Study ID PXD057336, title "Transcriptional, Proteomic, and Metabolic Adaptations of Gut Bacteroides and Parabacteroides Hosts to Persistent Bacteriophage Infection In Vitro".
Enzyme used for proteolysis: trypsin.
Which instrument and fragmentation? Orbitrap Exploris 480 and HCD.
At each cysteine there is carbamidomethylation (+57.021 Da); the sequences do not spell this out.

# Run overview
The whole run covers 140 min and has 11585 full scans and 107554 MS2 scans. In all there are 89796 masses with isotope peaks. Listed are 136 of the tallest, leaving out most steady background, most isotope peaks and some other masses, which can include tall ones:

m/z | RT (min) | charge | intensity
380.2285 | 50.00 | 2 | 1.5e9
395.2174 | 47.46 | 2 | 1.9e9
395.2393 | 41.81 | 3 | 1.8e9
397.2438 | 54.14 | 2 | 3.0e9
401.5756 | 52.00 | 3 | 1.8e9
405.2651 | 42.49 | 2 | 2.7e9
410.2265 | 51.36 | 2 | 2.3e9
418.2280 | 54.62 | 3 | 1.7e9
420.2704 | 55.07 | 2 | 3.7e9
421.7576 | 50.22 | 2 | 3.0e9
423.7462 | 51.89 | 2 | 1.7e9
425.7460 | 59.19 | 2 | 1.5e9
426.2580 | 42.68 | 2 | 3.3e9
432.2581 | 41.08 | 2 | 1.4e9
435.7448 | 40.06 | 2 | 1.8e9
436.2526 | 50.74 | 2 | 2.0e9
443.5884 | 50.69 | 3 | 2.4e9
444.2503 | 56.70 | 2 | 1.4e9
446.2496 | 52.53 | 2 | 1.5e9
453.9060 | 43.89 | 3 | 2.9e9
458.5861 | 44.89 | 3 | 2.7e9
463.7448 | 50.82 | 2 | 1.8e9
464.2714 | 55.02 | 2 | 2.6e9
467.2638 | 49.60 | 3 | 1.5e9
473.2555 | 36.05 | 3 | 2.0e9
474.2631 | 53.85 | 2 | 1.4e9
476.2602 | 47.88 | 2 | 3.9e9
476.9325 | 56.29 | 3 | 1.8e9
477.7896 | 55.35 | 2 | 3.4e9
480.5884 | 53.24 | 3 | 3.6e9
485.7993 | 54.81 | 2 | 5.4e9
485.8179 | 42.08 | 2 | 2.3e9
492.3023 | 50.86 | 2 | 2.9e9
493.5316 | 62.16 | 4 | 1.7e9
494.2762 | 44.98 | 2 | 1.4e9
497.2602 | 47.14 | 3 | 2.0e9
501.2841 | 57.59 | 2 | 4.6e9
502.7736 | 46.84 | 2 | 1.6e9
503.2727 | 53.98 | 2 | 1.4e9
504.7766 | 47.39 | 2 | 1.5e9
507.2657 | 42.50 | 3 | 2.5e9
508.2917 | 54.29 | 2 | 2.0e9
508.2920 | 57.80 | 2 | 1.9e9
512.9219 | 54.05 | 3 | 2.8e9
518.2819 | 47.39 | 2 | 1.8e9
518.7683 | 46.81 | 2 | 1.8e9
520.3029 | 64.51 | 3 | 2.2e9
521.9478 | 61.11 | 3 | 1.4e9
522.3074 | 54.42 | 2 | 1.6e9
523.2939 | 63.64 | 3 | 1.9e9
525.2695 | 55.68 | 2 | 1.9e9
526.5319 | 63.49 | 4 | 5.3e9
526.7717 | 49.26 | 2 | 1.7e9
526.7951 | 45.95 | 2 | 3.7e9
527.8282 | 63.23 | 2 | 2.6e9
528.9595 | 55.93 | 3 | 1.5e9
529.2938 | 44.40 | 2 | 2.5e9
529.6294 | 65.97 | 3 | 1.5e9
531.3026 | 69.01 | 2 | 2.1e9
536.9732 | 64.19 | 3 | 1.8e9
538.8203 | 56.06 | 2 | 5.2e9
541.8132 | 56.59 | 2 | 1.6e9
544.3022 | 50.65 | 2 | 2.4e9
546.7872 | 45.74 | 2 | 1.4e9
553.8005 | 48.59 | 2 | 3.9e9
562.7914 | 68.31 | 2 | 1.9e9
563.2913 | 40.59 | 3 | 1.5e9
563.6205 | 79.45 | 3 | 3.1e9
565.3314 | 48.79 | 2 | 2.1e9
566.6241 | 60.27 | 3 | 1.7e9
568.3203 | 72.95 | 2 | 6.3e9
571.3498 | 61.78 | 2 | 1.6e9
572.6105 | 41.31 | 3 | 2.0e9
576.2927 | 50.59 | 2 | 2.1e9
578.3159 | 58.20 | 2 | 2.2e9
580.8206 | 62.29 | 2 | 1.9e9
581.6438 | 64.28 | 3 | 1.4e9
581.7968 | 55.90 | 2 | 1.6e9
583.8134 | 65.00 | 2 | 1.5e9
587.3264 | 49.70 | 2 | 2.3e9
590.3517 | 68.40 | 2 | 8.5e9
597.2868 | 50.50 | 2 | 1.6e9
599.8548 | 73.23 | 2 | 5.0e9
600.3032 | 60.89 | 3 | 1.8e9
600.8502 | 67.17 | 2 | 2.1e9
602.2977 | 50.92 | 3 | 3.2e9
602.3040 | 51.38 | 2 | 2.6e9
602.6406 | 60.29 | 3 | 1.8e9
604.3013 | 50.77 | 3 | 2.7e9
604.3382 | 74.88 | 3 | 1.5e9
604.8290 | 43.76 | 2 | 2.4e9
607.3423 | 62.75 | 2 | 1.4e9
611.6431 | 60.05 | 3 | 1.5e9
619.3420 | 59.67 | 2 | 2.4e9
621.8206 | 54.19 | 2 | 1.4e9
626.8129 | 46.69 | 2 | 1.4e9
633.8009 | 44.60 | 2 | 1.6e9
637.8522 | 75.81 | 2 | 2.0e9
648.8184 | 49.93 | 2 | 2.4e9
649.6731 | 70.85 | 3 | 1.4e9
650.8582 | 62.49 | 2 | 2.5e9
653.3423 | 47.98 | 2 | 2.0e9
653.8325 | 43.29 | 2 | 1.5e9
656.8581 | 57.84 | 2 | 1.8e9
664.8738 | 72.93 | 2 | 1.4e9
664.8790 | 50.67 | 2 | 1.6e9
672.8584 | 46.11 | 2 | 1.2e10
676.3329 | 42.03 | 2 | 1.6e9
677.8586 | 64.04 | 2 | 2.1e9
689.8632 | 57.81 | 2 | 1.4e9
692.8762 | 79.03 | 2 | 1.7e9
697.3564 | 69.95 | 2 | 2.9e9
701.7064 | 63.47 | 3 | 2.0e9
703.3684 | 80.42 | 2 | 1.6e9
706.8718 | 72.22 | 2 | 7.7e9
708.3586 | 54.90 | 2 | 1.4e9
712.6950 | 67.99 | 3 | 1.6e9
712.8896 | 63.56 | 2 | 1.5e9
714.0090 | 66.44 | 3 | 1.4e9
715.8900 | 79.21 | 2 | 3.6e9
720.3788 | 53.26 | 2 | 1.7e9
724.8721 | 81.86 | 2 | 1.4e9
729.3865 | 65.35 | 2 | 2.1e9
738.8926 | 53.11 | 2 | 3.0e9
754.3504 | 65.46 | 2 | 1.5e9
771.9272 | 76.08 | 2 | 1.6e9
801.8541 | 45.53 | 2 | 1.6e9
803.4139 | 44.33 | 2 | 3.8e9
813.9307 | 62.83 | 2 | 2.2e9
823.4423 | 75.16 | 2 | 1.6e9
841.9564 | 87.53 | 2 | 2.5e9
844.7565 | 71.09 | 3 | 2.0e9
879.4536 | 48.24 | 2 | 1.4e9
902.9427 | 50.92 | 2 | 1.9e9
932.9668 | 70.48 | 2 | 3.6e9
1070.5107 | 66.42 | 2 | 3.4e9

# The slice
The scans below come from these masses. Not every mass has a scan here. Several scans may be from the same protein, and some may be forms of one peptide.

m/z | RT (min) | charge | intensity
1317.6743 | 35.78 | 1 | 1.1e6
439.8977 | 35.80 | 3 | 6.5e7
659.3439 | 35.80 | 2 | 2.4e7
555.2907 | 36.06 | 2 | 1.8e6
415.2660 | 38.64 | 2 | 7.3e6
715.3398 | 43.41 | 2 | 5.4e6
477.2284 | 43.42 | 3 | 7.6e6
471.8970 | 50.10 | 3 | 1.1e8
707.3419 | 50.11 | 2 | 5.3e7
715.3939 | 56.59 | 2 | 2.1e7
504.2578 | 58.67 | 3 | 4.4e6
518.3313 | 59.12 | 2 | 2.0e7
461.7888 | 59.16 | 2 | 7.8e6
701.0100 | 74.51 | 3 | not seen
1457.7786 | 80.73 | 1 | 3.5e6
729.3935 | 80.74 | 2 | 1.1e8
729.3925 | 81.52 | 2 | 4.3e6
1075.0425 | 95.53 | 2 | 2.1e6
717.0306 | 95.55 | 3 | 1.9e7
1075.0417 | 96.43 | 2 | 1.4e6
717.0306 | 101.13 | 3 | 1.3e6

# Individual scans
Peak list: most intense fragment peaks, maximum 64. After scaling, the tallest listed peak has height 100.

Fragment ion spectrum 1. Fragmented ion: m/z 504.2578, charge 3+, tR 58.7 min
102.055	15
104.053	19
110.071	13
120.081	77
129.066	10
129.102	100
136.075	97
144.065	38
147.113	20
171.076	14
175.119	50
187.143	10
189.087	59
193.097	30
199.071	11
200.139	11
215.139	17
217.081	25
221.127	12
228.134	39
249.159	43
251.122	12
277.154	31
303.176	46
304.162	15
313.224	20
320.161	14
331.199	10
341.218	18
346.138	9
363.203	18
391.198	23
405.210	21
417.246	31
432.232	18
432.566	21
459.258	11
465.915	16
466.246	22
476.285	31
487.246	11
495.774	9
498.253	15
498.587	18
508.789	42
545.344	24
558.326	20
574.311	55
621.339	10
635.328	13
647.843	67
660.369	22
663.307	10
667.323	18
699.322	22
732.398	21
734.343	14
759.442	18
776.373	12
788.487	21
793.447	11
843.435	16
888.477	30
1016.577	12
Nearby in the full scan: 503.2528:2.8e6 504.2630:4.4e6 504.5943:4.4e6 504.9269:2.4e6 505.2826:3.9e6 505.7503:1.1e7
Peptide call: DTFMKEVDKLER
Assignment confidence: firm, 99%
From: Lon protease (lon, A0AB37MGK6, Bacteroides intestinalis)
Fragment ions: 120.081 is imm(F) | 647.843 is y10++ | 189.087 is a2 | 574.311 is y9++ | 175.119 is y1 | 508.789 is y8++ | 417.246 is y3 | 888.477 is y7 | 217.081 is b2 | 545.344 is y4 | 466.246 is y11+++ iso1 | 660.369 is y5 | 432.566 is y10+++ iso1 | 104.053 is imm(M) | 498.587 is prec-NH3+++ | 432.232 is y10+++ | 759.442 is y6 | 465.915 is y11+++ | 102.055 is imm(E) | 304.162 is y2 | 498.253 is prec-H2O+++ | 1016.577 is y8 | 199.071 is b2-H2O | 346.138 is b3-H2O

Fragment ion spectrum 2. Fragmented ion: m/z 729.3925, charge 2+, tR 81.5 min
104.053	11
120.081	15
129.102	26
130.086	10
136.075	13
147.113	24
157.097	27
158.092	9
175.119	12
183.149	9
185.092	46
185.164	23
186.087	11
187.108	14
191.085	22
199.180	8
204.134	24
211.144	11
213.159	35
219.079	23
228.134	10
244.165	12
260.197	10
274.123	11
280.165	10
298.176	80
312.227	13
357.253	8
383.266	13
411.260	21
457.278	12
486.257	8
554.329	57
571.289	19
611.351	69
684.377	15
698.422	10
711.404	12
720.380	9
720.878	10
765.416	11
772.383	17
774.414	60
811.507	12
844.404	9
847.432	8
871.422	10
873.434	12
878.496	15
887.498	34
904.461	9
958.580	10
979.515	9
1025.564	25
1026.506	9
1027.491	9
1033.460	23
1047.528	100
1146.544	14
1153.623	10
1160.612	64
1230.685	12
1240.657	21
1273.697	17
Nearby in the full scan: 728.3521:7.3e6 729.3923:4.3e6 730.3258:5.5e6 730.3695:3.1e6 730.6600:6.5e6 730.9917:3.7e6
Peptide call: SPIICLYGPPGVGK
Assignment confidence: firm, 99%
From: Lon protease (lon, A0AB37MGK6, Bacteroides intestinalis)
Fragment ions: 1047.528 is y10 | 298.176 is b3 | 611.351 is y7 | 1160.612 is y11 | 774.414 is y8 | 554.329 is y6 | 185.092 is b2 | 887.498 is y9 | 157.097 is a2 | 129.102 is y1-H2O | 204.134 is y2 | 147.113 is y1 | 411.260 is b4 | 571.289 is b5 | 1273.697 is y12 | 684.377 is b6 | 187.108 is y2-NH3 | 383.266 is a4 | 136.075 is imm(Y) | 457.278 is y5 | 274.123 is int IC | 211.144 is int PI | 280.165 is b3-H2O | 720.878 is prec-NH3++ | 130.086 is y1-NH3 | 183.149 is int PI-CO | 904.461 is b8 | 847.432 is b7
Likely interfering peptide: M(ox)ASQFLNDLYLK (2+), giving 219.079 is b2 | 260.197 is y2 | 765.416 is y6 | 878.496 is y7 | 1025.564 is y8 | 1153.623 is y9 | 1240.657 is y10

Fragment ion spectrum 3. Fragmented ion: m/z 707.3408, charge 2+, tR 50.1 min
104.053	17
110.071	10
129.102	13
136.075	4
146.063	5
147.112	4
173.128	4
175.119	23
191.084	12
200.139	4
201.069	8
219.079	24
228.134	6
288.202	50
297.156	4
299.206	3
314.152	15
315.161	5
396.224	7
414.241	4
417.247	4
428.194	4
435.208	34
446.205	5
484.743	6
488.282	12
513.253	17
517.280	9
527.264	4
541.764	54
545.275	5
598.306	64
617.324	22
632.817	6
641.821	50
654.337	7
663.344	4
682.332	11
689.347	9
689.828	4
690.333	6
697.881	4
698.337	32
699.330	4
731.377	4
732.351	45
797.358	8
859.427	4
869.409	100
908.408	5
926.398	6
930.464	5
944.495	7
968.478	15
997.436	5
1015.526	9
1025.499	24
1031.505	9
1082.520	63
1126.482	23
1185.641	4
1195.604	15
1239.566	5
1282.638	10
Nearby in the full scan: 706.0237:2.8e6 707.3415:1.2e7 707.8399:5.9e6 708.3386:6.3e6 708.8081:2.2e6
Peptide call: MSLGGVHDEAEIR
Assignment confidence: firm, 99%
From: Lon protease (lon, A0AB37MGK6, Bacteroides intestinalis)
Fragment ions: 869.409 is y7 | 598.306 is y11++ | 1082.520 is y10 | 541.764 is y10++ | 288.202 is y2 | 641.821 is y12++ | 732.351 is y6 | 435.208 is y7++ | 698.337 is prec-H2O++ | 1025.499 is y9 | 219.079 is b2 | 175.119 is y1 | 1126.482 is b11 | 617.324 is y5 | 104.053 is imm(M) | 513.253 is y9++ | 1195.604 is y11 | 314.152 is b3-H2O | 968.478 is y8 | 191.084 is a2 | 488.282 is y4 | 682.332 is b7 | 1282.638 is y12 | 110.071 is imm(H) | 517.280 is a6 | 201.069 is b2-H2O | 797.358 is b8 | 654.337 is a7 | 484.743 is y8++ | 228.134 is int LGG | 926.398 is b9 | 632.817 is y12-H2O++ | 1239.566 is b12 | 545.275 is b6 | 997.436 is b10 | 446.205 is b5 | 527.264 is b6-H2O | 428.194 is b5-H2O | 417.247 is y3

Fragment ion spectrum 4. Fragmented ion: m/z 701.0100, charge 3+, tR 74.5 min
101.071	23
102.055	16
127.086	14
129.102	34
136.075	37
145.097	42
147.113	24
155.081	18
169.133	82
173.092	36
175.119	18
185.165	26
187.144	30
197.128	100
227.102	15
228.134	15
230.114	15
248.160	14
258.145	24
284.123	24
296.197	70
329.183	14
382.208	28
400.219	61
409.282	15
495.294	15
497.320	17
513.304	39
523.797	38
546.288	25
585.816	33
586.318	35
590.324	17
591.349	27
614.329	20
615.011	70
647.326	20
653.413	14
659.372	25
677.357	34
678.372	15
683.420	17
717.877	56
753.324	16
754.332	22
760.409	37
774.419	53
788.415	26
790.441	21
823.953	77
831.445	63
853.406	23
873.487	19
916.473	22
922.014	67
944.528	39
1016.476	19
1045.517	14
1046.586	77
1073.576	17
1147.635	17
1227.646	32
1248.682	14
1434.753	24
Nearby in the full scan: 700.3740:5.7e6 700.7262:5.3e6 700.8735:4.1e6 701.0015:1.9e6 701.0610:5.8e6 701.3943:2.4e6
Peptide call: TIQDELGGGGQEQEIEELR
Assignment confidence: good, 90%
From: Lon protease (lon, A0AB37MGK6, Bacteroides intestinalis)
Fragment ions: 197.128 is b2-H2O | 400.219 is y3-NH3 | 187.144 is a2 | 788.415 is y6 | 659.372 is y5 | 546.288 is y4 | 101.071 is imm(Q) | 853.406 is b9-H2O | 916.473 is y7 | 175.119 is y1 | 102.055 is imm(E) | 1045.517 is y8
Likely interfering peptide: SGIPVVIGETTPETKPVFTK (3+), giving 147.113 is y1 | 248.160 is y2 | 258.145 is b3 | 591.349 is y5 | 1046.586 is y9 | 1147.635 is y10 | 1248.682 is y11 | 1434.753 is y13

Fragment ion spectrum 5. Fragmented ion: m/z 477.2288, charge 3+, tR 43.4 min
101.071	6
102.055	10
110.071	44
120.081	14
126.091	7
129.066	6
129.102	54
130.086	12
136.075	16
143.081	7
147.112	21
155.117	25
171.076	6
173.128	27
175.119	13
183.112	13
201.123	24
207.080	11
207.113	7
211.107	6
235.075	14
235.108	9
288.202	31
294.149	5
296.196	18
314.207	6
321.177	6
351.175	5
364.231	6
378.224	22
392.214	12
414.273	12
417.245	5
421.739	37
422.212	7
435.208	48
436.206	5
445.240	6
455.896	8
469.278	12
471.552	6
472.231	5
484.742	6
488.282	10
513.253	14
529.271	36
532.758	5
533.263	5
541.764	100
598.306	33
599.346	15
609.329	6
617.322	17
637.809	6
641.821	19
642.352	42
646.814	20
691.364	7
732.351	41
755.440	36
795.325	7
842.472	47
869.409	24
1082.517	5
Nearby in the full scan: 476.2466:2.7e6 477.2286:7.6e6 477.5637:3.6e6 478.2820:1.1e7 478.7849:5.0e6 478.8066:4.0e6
Compared with scan 3, this peptide measures about 16.00 Da heavier. The peaks in common include that scan's y7, y7++, y8++, y9++, y10, y10++, y11++ and y12++. Moved by the same mass: scan 3's b2 to 235.075.
Peptide call: M(ox)SLGGVHDEAEIR
Assignment confidence: firm, 99%
From: Lon protease (lon, A0AB37MGK6, Bacteroides intestinalis)
Fragment ions: 541.764 is y10++ | 435.208 is y7++ | 110.071 is imm(H) | 732.351 is y6 | 598.306 is y11++ | 288.202 is y2 | 869.409 is y7 | 641.821 is y12++ | 617.322 is y5 | 235.075 is b2 | 513.253 is y9++ | 175.119 is y1 | 207.080 is a2 | 488.282 is y4 | 102.055 is imm(E) | 455.896 is prec-CH4SO+++ | 484.742 is y8++ | 471.552 is prec-NH3+++ | 171.076 is b2-CH4SO | 417.245 is y3 | 1082.517 is y10 | 533.263 is y10-H2O++ iso1 | 532.758 is y10-H2O++ | 351.175 is int GGVH

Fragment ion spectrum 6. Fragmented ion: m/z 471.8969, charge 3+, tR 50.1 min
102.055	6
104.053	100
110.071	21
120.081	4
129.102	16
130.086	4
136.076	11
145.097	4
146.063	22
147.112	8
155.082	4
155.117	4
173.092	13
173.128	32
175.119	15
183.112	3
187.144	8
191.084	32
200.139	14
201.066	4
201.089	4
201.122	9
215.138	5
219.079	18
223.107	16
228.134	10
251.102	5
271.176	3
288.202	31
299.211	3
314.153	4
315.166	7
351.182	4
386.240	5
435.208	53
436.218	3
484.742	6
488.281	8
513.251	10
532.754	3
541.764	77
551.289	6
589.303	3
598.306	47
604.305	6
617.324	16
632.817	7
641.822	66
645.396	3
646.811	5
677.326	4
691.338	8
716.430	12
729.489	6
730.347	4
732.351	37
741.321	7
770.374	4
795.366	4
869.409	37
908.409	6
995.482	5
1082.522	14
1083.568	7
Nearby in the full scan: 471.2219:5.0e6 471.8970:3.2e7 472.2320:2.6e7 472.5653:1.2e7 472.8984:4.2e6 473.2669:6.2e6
The same neutral mass as scan 3, at another charge and at about the same time. The peaks in common include scan 3's y7, y7++, y8++, y9++, y10, y10++, y11++ and y12++.
Peptide call: MSLGGVHDEAEIR
Assignment confidence: firm, 99%
From: Lon protease (lon, A0AB37MGK6, Bacteroides intestinalis)
Fragment ions: 104.053 is imm(M) | 541.764 is y10++ | 641.822 is y12++ | 435.208 is y7++ | 598.306 is y11++ | 732.351 is y6 | 869.409 is y7 | 173.128 is int SL-CO | 191.084 is a2 | 288.202 is y2 | 110.071 is imm(H) | 219.079 is b2 | 617.324 is y5 | 175.119 is y1 | 1082.522 is y10 | 513.251 is y9++ | 228.134 is int LGG | 201.122 is int SL | 488.281 is y4 | 632.817 is y12-H2O++ | 315.166 is int SLGG | 102.055 is imm(E) | 484.742 is y8++ | 314.153 is b3-H2O | 201.066 is b2-H2O | 183.112 is int SL-H2O | 271.176 is y2-NH3 | 589.303 is y11-H2O++ | 532.754 is y10-H2O++

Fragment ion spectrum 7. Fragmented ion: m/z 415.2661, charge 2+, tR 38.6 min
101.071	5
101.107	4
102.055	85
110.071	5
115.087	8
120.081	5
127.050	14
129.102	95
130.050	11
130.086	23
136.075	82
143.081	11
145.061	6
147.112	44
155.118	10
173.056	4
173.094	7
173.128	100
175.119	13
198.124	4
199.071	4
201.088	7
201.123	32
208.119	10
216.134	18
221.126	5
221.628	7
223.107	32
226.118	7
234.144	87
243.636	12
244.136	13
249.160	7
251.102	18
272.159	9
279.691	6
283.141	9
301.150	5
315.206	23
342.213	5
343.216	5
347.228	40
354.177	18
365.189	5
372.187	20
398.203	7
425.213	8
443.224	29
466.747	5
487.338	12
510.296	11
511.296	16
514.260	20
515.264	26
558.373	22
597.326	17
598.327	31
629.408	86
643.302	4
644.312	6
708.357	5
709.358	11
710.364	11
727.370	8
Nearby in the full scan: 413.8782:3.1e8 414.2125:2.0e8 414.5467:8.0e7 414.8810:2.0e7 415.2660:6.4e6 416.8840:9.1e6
Peptide call: SIAAALKR
Assignment confidence: good, 85%
From: Lon protease (lon, A0AB37MGK6, Bacteroides intestinalis)
Fragment ions: 173.128 is a2 | 629.408 is y6 | 201.123 is b2 | 315.206 is y6++ | 558.373 is y5 | 175.119 is y1 | 487.338 is y4 | 272.159 is b3 | 279.691 is y5++ | 101.107 is imm(K)
Likely interfering peptide: GDKAAAESYLSK (3+), giving 147.112 is y1 | 173.056 is b2 | 234.144 is y2 | 301.150 is b3 | 347.228 is y3 | 372.187 is b4 | 443.224 is b5 | 514.260 is b6 | 597.326 is y5 | 643.302 is b7

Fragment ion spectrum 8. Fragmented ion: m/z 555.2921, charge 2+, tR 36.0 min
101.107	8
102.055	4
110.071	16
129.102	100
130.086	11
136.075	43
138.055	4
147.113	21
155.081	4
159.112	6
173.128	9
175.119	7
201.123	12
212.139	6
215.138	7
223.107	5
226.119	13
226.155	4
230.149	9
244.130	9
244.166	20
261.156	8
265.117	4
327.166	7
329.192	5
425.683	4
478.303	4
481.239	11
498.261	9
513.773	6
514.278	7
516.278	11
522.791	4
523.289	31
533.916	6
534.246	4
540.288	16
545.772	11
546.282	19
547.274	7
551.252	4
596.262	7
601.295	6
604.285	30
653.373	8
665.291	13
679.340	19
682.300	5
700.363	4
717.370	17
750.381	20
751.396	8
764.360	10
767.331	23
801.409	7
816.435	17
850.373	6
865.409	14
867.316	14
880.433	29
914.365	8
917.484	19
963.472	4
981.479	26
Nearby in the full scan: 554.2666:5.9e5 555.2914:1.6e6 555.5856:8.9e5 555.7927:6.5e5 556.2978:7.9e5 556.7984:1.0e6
Peptide call: KTYIGAM(ox)PGR
Assignment confidence: firm, 99%
From: Lon protease (lon, A0AB37MGK6, Bacteroides intestinalis)
Fragment ions: 136.075 is imm(Y) | 523.289 is prec-CH4SO++ | 604.285 is y6 | 880.433 is y8 | 981.479 is y9 | 917.484 is y9-CH4SO | 546.282 is prec-H2O++ | 816.435 is y8-CH4SO | 717.370 is y7 | 540.288 is y6-CH4SO | 764.360 is b7-NH3 | 230.149 is b2 | 653.373 is y7-CH4SO | 101.107 is a1 | 175.119 is y1 | 212.139 is b2-H2O | 329.192 is y3 | 963.472 is y9-H2O
Likely interfering peptide: KGGSVSYAM(ox)GNDGYNK (3+), giving 147.113 is y1 | 261.156 is y2 | 481.239 is y4 | 516.278 is b6 | 596.262 is y5 | 679.340 is b7 | 750.381 is b8 | 767.331 is y7 | 914.365 is y8

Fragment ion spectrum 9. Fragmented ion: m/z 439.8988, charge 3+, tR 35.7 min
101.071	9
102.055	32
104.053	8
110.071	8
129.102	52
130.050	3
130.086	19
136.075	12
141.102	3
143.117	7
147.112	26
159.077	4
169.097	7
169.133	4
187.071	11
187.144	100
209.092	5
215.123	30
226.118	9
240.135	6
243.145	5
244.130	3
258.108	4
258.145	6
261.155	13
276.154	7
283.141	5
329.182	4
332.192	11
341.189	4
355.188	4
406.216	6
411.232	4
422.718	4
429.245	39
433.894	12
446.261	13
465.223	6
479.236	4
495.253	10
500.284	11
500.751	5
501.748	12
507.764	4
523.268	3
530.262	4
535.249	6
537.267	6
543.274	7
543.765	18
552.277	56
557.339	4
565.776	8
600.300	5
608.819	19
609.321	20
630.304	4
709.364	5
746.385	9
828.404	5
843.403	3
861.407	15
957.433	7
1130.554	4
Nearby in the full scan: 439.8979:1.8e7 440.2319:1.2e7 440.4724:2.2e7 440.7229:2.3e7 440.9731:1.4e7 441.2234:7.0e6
Peptide call: TLNKDHYGLEK
Assignment confidence: firm, 99%
From: Lon protease (lon, A0AB37MGK6, Bacteroides intestinalis)
Fragment ions: 187.144 is a2 | 552.277 is y9++ | 129.102 is y1-H2O | 102.055 is imm(E) | 215.123 is y4-NH3++ | 147.112 is y1 | 609.321 is y5 | 608.819 is y10++ | 130.086 is y1-NH3 | 543.765 is y9-NH3++ | 861.407 is y7 | 446.261 is y4 | 136.075 is imm(Y) | 433.894 is prec-H2O+++ | 495.253 is y8++ | 746.385 is y6 | 110.071 is imm(H) | 276.154 is y2 | 543.274 is y9-H2O++ | 258.145 is y2-H2O | 406.216 is y10+++ | 465.223 is b8++ | 709.364 is b6 | 600.300 is y10-NH3++ | 243.145 is int NK | 329.182 is b3 | 355.188 is b6++ | 244.130 is int KD | 843.403 is y7-H2O
Likely interfering peptide: KAEKVDMEAAGEAPANK (4+), giving 261.155 is y2 | 332.192 is y3 | 429.245 is y4 | 500.284 is y5 | 1130.554 is b11

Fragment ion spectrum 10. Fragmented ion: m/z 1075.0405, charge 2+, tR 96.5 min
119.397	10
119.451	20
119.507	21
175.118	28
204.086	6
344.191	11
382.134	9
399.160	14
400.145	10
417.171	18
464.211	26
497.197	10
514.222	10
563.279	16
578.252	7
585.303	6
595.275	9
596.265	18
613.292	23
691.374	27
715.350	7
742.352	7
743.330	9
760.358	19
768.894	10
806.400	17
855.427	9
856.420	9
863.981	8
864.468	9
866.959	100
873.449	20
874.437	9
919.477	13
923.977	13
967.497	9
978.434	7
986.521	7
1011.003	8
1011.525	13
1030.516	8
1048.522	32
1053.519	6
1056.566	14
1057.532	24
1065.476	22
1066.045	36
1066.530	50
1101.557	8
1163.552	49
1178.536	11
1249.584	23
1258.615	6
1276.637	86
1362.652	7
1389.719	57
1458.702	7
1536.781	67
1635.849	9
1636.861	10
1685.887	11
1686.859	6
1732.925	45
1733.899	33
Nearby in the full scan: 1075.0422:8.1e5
Peptide call: AGSSNPVFILDEIDKVSSDR
Assignment confidence: firm, 99%
From: Lon protease (lon, A0AB37MGK6, Bacteroides intestinalis)
Fragment ions: 866.959 is y15++ | 1276.637 is y11 | 1536.781 is y13 | 1389.719 is y12 | 1066.530 is prec-NH3++ | 1163.552 is y10 | 1732.925 is y15 | 1066.045 is prec-H2O++ | 1048.522 is y9 | 175.118 is y1 | 691.374 is y6 | 464.211 is y4 | 613.292 is b7 | 873.449 is b9 | 760.358 is b8 | 417.171 is b5 | 596.265 is b7-NH3 | 806.400 is y7 | 563.279 is y5 | 399.160 is b5-H2O | 923.977 is y16++ | 919.477 is y8 | 1685.887 is b16 | 400.145 is b5-NH3 | 1636.861 is y14 iso1 | 768.894 is y13++ | 497.197 is b6-NH3 | 514.222 is b6 | 743.330 is b8-NH3 | 967.497 is y17++ | 855.427 is b9-H2O | 595.275 is b7-H2O | 856.420 is b9-NH3 | 1635.849 is y14 | 1030.516 is y9-H2O | 1011.003 is y18++ | 1101.557 is b11 | 742.352 is b8-H2O | 986.521 is b10 | 1458.702 is b14 | 1258.615 is y11-H2O

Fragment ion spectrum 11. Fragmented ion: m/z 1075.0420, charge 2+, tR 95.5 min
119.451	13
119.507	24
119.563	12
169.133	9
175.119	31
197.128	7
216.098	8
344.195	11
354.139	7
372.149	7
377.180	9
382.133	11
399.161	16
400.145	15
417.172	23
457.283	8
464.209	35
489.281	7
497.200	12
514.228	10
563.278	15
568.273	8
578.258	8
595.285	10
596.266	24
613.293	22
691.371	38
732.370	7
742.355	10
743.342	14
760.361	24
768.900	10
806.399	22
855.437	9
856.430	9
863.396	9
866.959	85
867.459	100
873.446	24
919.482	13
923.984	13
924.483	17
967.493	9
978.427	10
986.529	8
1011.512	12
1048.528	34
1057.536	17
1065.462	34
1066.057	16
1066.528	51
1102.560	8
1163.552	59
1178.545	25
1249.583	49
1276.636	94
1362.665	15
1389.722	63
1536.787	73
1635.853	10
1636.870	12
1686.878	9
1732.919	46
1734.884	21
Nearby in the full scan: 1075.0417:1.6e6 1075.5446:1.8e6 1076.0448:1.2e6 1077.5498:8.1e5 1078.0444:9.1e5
Same precursor as scan 10. Recurring here: that scan's y12, y13, y13++, y14, y15, y15++, y16++ and y17++.
Peptide call: AGSSNPVFILDEIDKVSSDR
Assignment confidence: firm, 99%
From: Lon protease (lon, A0AB37MGK6, Bacteroides intestinalis)
Fragment ions: 867.459 is y15++ iso1 | 1276.636 is y11 | 866.959 is y15++ | 1536.787 is y13 | 1389.722 is y12 | 1163.552 is y10 | 1066.528 is prec-NH3++ | 1732.919 is y15 | 691.371 is y6 | 464.209 is y4 | 1048.528 is y9 | 175.119 is y1 | 873.446 is b9 | 596.266 is b7-NH3 | 760.361 is b8 | 417.172 is b5 | 613.293 is b7 | 806.399 is y7 | 924.483 is y16++ iso1 | 399.161 is b5-H2O | 563.278 is y5 | 400.145 is b5-NH3 | 743.342 is b8-NH3 | 923.984 is y16++ | 919.482 is y8 | 497.200 is b6-NH3 | 344.195 is int PVF | 742.355 is b8-H2O | 595.285 is b7-H2O | 1635.853 is y14 | 768.900 is y13++ | 514.228 is b6 | 377.180 is y3 | 967.493 is y17++ | 169.133 is int PV-CO | 855.437 is b9-H2O | 986.529 is b10 | 457.283 is int PVFI | 216.098 is b3 | 197.128 is int PV | 732.370 is a8

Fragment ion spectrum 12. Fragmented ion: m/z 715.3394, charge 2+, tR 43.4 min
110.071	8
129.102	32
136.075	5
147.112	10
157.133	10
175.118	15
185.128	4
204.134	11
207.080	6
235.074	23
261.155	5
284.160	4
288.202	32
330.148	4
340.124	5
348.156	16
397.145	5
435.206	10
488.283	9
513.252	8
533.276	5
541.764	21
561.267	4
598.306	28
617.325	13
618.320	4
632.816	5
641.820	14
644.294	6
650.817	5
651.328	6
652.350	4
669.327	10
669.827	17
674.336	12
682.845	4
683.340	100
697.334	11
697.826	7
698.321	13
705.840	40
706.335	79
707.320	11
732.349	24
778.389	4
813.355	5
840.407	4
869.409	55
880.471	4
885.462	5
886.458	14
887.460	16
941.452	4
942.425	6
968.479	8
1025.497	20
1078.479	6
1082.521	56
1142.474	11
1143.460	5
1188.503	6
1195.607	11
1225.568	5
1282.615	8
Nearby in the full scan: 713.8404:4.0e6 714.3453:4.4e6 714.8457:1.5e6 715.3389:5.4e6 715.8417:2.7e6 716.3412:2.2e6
The same neutral mass as scan 5, at another charge and at about the same time. The peaks in common include scan 5's y6, y7, y7++, y9++, y10, y10++, y11++ and y12++.
Peptide call: M(ox)SLGGVHDEAEIR
Assignment confidence: firm, 99%
From: Lon protease (lon, A0AB37MGK6, Bacteroides intestinalis)
Fragment ions: 683.340 is prec-CH4SO++ | 706.335 is prec-H2O++ | 1082.521 is y10 | 869.409 is y7 | 288.202 is y2 | 598.306 is y11++ | 732.349 is y6 | 235.074 is b2 | 541.764 is y10++ | 1025.497 is y9 | 348.156 is b3 | 175.118 is y1 | 641.820 is y12++ | 617.325 is y5 | 698.321 is b7 | 1142.474 is b11 | 1195.607 is y11 | 435.206 is y7++ | 488.283 is y4 | 968.479 is y8 | 110.071 is imm(H) | 513.252 is y9++ | 207.080 is a2 | 1078.479 is b11-CH4SO | 632.816 is y12-H2O++ | 813.355 is b8 | 533.276 is a6 | 561.267 is b6 | 330.148 is b3-H2O | 284.160 is b3-CH4SO

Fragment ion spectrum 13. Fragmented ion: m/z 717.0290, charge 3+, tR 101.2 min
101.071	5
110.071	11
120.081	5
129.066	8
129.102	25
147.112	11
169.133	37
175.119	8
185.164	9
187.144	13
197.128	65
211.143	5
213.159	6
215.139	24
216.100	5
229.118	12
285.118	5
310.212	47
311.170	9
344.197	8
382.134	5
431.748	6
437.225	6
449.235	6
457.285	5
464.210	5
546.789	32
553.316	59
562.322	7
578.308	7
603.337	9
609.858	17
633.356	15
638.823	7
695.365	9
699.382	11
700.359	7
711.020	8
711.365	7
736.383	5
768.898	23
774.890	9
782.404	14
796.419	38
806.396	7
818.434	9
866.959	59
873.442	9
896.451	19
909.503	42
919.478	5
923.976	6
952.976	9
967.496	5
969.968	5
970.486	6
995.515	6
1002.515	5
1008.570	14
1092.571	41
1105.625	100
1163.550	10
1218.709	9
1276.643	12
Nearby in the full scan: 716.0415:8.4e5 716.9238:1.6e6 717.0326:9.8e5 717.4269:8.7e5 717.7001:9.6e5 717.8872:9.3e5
Same neutral mass as scan 10, in a different charge state, but 5 min later. The peaks in common include that scan's y7, y8, y10, y11, y13++, y15++, y16++ and y17++.
Peptide call: AGSSNPVFILDEIDKVSSDR
Assignment confidence: firm, 99%
From: Lon protease (lon, A0AB37MGK6, Bacteroides intestinalis)
Fragment ions: 866.959 is y15++ | 768.898 is y13++ | 1276.643 is y11 | 1163.550 is y10 | 873.442 is b9 | 311.170 is int NPV | 695.365 is y12++ | 818.434 is y14++ | 129.066 is b2 | 175.119 is y1 | 711.020 is prec-H2O+++ | 344.197 is int PVF | 638.823 is y11++ | 806.396 is y7 | 923.976 is y16++ | 120.081 is imm(F) | 216.100 is b3 | 464.210 is y4 | 101.071 is a2 | 285.118 is b4-H2O | 967.496 is y17++ | 919.478 is y8
Likely interfering peptide: LTLPVLYALNSTK (2+), giving 147.112 is y1 | 215.139 is b2 | 449.235 is y4 | 562.322 is y5 | 633.356 is y6 | 796.419 is y7 | 909.503 is y8 | 1008.570 is y9 | 1105.625 is y10 | 1218.709 is y11

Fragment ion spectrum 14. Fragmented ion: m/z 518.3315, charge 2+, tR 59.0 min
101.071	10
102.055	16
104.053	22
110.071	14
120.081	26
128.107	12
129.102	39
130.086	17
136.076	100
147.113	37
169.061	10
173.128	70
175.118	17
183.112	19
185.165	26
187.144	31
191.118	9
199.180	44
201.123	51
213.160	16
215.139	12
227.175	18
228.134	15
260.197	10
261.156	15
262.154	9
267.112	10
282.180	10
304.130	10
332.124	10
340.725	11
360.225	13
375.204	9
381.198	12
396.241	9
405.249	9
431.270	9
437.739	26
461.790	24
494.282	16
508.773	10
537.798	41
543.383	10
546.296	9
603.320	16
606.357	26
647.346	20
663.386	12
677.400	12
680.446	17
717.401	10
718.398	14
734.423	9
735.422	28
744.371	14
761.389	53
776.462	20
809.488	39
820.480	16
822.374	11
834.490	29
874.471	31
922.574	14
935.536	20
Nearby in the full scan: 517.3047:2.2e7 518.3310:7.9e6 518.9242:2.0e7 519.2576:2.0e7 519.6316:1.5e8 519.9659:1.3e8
Peptide call: ILEHLAVLK
Assignment confidence: fair, 75%
Lower-ranked matches: IIEHLAVLK [speculative, 20%]
From: Lon protease (lon, A0AB37MGK6, Bacteroides intestinalis)
Fragment ions, assuming the first: 199.180 is a2 | 809.488 is y7 | 129.102 is y1-H2O | 147.113 is y1 | 606.357 is b5 | 461.790 is y8++ | 776.462 is b7 | 227.175 is b2 | 680.446 is y6 | 130.086 is y1-NH3 | 102.055 is imm(E) | 922.574 is y8 | 110.071 is imm(H) | 677.400 is b6 | 340.725 is y6++ | 543.383 is y5 | 260.197 is y2 | 396.241 is y7-H2O++ | 405.249 is y7++
Likely interfering peptide: EGYMSLLNTDQKR (3+), giving 175.118 is y1 | 431.270 is y3 | 546.296 is y4 | 647.346 is y5 | 761.389 is y6 | 874.471 is y7

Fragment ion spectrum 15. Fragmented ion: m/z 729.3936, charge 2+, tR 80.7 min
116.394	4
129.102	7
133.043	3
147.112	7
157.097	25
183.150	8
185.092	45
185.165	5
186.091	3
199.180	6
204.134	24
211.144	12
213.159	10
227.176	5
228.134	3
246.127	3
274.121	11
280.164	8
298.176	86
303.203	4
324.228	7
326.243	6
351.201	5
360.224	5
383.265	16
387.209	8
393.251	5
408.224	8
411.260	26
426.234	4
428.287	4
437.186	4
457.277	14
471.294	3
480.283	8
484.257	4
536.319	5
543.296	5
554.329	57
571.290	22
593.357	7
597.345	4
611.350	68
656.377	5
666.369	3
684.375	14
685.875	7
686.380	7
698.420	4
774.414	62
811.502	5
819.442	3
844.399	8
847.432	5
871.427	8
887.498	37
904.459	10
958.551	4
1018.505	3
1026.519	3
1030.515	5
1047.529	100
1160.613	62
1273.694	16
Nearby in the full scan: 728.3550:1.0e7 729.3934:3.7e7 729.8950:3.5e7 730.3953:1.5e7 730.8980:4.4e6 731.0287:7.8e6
Same precursor as scan 2. The peaks in common include scan 2's y5, y6, y7, y8, y9, y10, y11 and y12.
Peptide call: SPIICLYGPPGVGK
Assignment confidence: firm, 99%
From: Lon protease (lon, A0AB37MGK6, Bacteroides intestinalis)
Fragment ions: 1047.529 is y10 | 298.176 is b3 | 611.350 is y7 | 774.414 is y8 | 1160.613 is y11 | 554.329 is y6 | 185.092 is b2 | 887.498 is y9 | 411.260 is b4 | 157.097 is a2 | 204.134 is y2 | 571.290 is b5 | 1273.694 is y12 | 383.265 is a4 | 457.277 is y5 | 684.375 is b6 | 211.144 is int PI | 274.121 is int IC | 904.459 is b8 | 183.150 is int PI-CO | 387.209 is int IIC | 280.164 is b3-H2O | 408.224 is int PPGVG | 129.102 is y1-H2O | 324.228 is int PII | 686.380 is y13++ iso1 | 685.875 is y13++ | 147.112 is y1 | 199.180 is int II-CO | 656.377 is a6 | 847.432 is b7 | 543.296 is a5 | 360.224 is y4 | 393.251 is b4-H2O | 227.176 is int II | 351.201 is int PPGV | 484.257 is int PIIC | 437.186 is int CLY | 303.203 is y3 | 597.345 is int PIICL | 246.127 is int IC-CO | 133.043 is imm(C(cam)) | 819.442 is a7 | 666.369 is b6-H2O

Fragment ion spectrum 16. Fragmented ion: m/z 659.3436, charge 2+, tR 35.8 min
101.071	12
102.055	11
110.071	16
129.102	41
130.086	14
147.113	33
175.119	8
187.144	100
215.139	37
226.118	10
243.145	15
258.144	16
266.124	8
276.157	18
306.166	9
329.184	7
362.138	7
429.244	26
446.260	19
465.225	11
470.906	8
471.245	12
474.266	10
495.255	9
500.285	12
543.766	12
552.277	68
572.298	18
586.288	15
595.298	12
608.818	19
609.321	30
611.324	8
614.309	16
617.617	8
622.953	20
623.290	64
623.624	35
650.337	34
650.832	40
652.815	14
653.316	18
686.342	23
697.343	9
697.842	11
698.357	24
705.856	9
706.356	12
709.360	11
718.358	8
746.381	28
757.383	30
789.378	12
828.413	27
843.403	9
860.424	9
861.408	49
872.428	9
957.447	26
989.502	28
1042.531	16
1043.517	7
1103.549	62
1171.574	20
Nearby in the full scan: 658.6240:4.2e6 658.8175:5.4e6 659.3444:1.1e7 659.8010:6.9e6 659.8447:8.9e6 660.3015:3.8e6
Same neutral mass as scan 9, in a different charge state and at about the same time. The peaks in common include scan 9's y2, y4, y5, y6, y7, y8++, y9++ and y10++.
Peptide call: TLNKDHYGLEK
Assignment confidence: firm, 99%
From: Lon protease (lon, A0AB37MGK6, Bacteroides intestinalis)
Fragment ions: 187.144 is a2 | 552.277 is y9++ | 1103.549 is y9 | 861.408 is y7 | 129.102 is y1-H2O | 650.832 is prec-NH3++ | 215.139 is b2 | 650.337 is prec-H2O++ | 147.113 is y1 | 609.321 is y5 | 746.381 is y6 | 989.502 is y8 | 1171.574 is b10 | 608.818 is y10++ | 446.260 is y4 | 572.298 is b5 | 276.157 is y2 | 1042.531 is b9 | 258.144 is y2-H2O | 110.071 is imm(H) | 586.288 is b10++ | 243.145 is int NK | 130.086 is y1-NH3 | 543.766 is y9-NH3++ | 102.055 is imm(E) | 465.225 is b8++ | 709.360 is b6 | 872.428 is b7 | 495.255 is y8++ | 843.403 is y7-H2O | 329.184 is b3
Likely interfering peptide: VDM(ox)EAAGEAPANK (2+), giving 362.138 is b3 | 429.244 is y4 | 500.285 is y5 | 686.342 is y7 | 757.383 is y8

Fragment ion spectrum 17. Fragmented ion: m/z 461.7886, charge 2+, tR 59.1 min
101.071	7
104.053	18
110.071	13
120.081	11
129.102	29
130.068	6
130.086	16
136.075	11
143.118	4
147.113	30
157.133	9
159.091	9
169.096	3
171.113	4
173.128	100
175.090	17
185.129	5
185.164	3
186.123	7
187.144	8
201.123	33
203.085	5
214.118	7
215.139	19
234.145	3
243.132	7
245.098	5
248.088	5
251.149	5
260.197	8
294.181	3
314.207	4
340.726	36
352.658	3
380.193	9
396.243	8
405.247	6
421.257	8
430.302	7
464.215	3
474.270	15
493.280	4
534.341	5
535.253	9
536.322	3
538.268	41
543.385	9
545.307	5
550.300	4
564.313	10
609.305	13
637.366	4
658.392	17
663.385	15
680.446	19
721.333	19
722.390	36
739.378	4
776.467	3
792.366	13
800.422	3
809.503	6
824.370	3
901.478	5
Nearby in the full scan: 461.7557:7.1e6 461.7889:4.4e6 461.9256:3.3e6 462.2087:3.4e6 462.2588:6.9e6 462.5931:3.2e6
Peptide call: LEHLAVLK
Assignment confidence: firm, 99%
From: Lon protease (lon, A0AB37MGK6, Bacteroides intestinalis)
Fragment ions: 340.726 is y6++ | 147.113 is y1 | 129.102 is y1-H2O | 680.446 is y6 | 215.139 is a2 | 130.086 is y1-NH3 | 663.385 is b6 | 110.071 is imm(H) | 564.313 is b5 | 543.385 is y5 | 380.193 is b3 | 260.197 is y2 | 421.257 is int HLAV | 396.243 is y7-H2O++ | 430.302 is y4 | 243.132 is b2 | 405.247 is y7++ | 493.280 is b4 | 536.322 is a5 | 776.467 is b7

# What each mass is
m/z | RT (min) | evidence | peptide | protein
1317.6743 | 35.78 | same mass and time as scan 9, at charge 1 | TLNKDHYGLEK | lon
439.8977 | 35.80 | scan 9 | TLNKDHYGLEK | lon
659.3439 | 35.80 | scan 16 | TLNKDHYGLEK | lon
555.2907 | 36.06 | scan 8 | KTYIGAM(ox)PGR | lon
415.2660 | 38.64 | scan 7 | SIAAALKR | lon
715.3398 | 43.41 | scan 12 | M(ox)SLGGVHDEAEIR | lon
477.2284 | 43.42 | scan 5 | M(ox)SLGGVHDEAEIR | lon
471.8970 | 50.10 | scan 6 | MSLGGVHDEAEIR | lon
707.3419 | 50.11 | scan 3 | MSLGGVHDEAEIR | lon
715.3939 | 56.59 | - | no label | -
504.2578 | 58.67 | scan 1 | DTFMKEVDKLER | lon
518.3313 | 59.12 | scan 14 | ILEHLAVLK (I or L uncertain) | lon
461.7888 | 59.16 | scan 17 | LEHLAVLK | lon
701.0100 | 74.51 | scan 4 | TIQDELGGGGQEQEIEELR | lon
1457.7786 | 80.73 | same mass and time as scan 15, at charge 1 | SPIICLYGPPGVGK | lon
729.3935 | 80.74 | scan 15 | SPIICLYGPPGVGK | lon
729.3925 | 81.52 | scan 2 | SPIICLYGPPGVGK | lon
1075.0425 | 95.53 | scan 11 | AGSSNPVFILDEIDKVSSDR | lon
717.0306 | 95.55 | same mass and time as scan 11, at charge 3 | AGSSNPVFILDEIDKVSSDR | lon
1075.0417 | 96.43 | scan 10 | AGSSNPVFILDEIDKVSSDR | lon
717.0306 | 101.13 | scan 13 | AGSSNPVFILDEIDKVSSDR | lon

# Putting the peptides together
- Scans 1, 2, 3, 4, 5, 6, 7, 8, 9, 10, 11, 12, 13, 14, 15, 16 and 17: 10 peptides of Lon protease (lon, A0AB37MGK6, Bacteroides intestinalis). These scans cover residues 268-286, 300-311, 350-360, 365-373, 380-393, 399-406, 411-423, 427-436 and 444-463 of its 827 residues.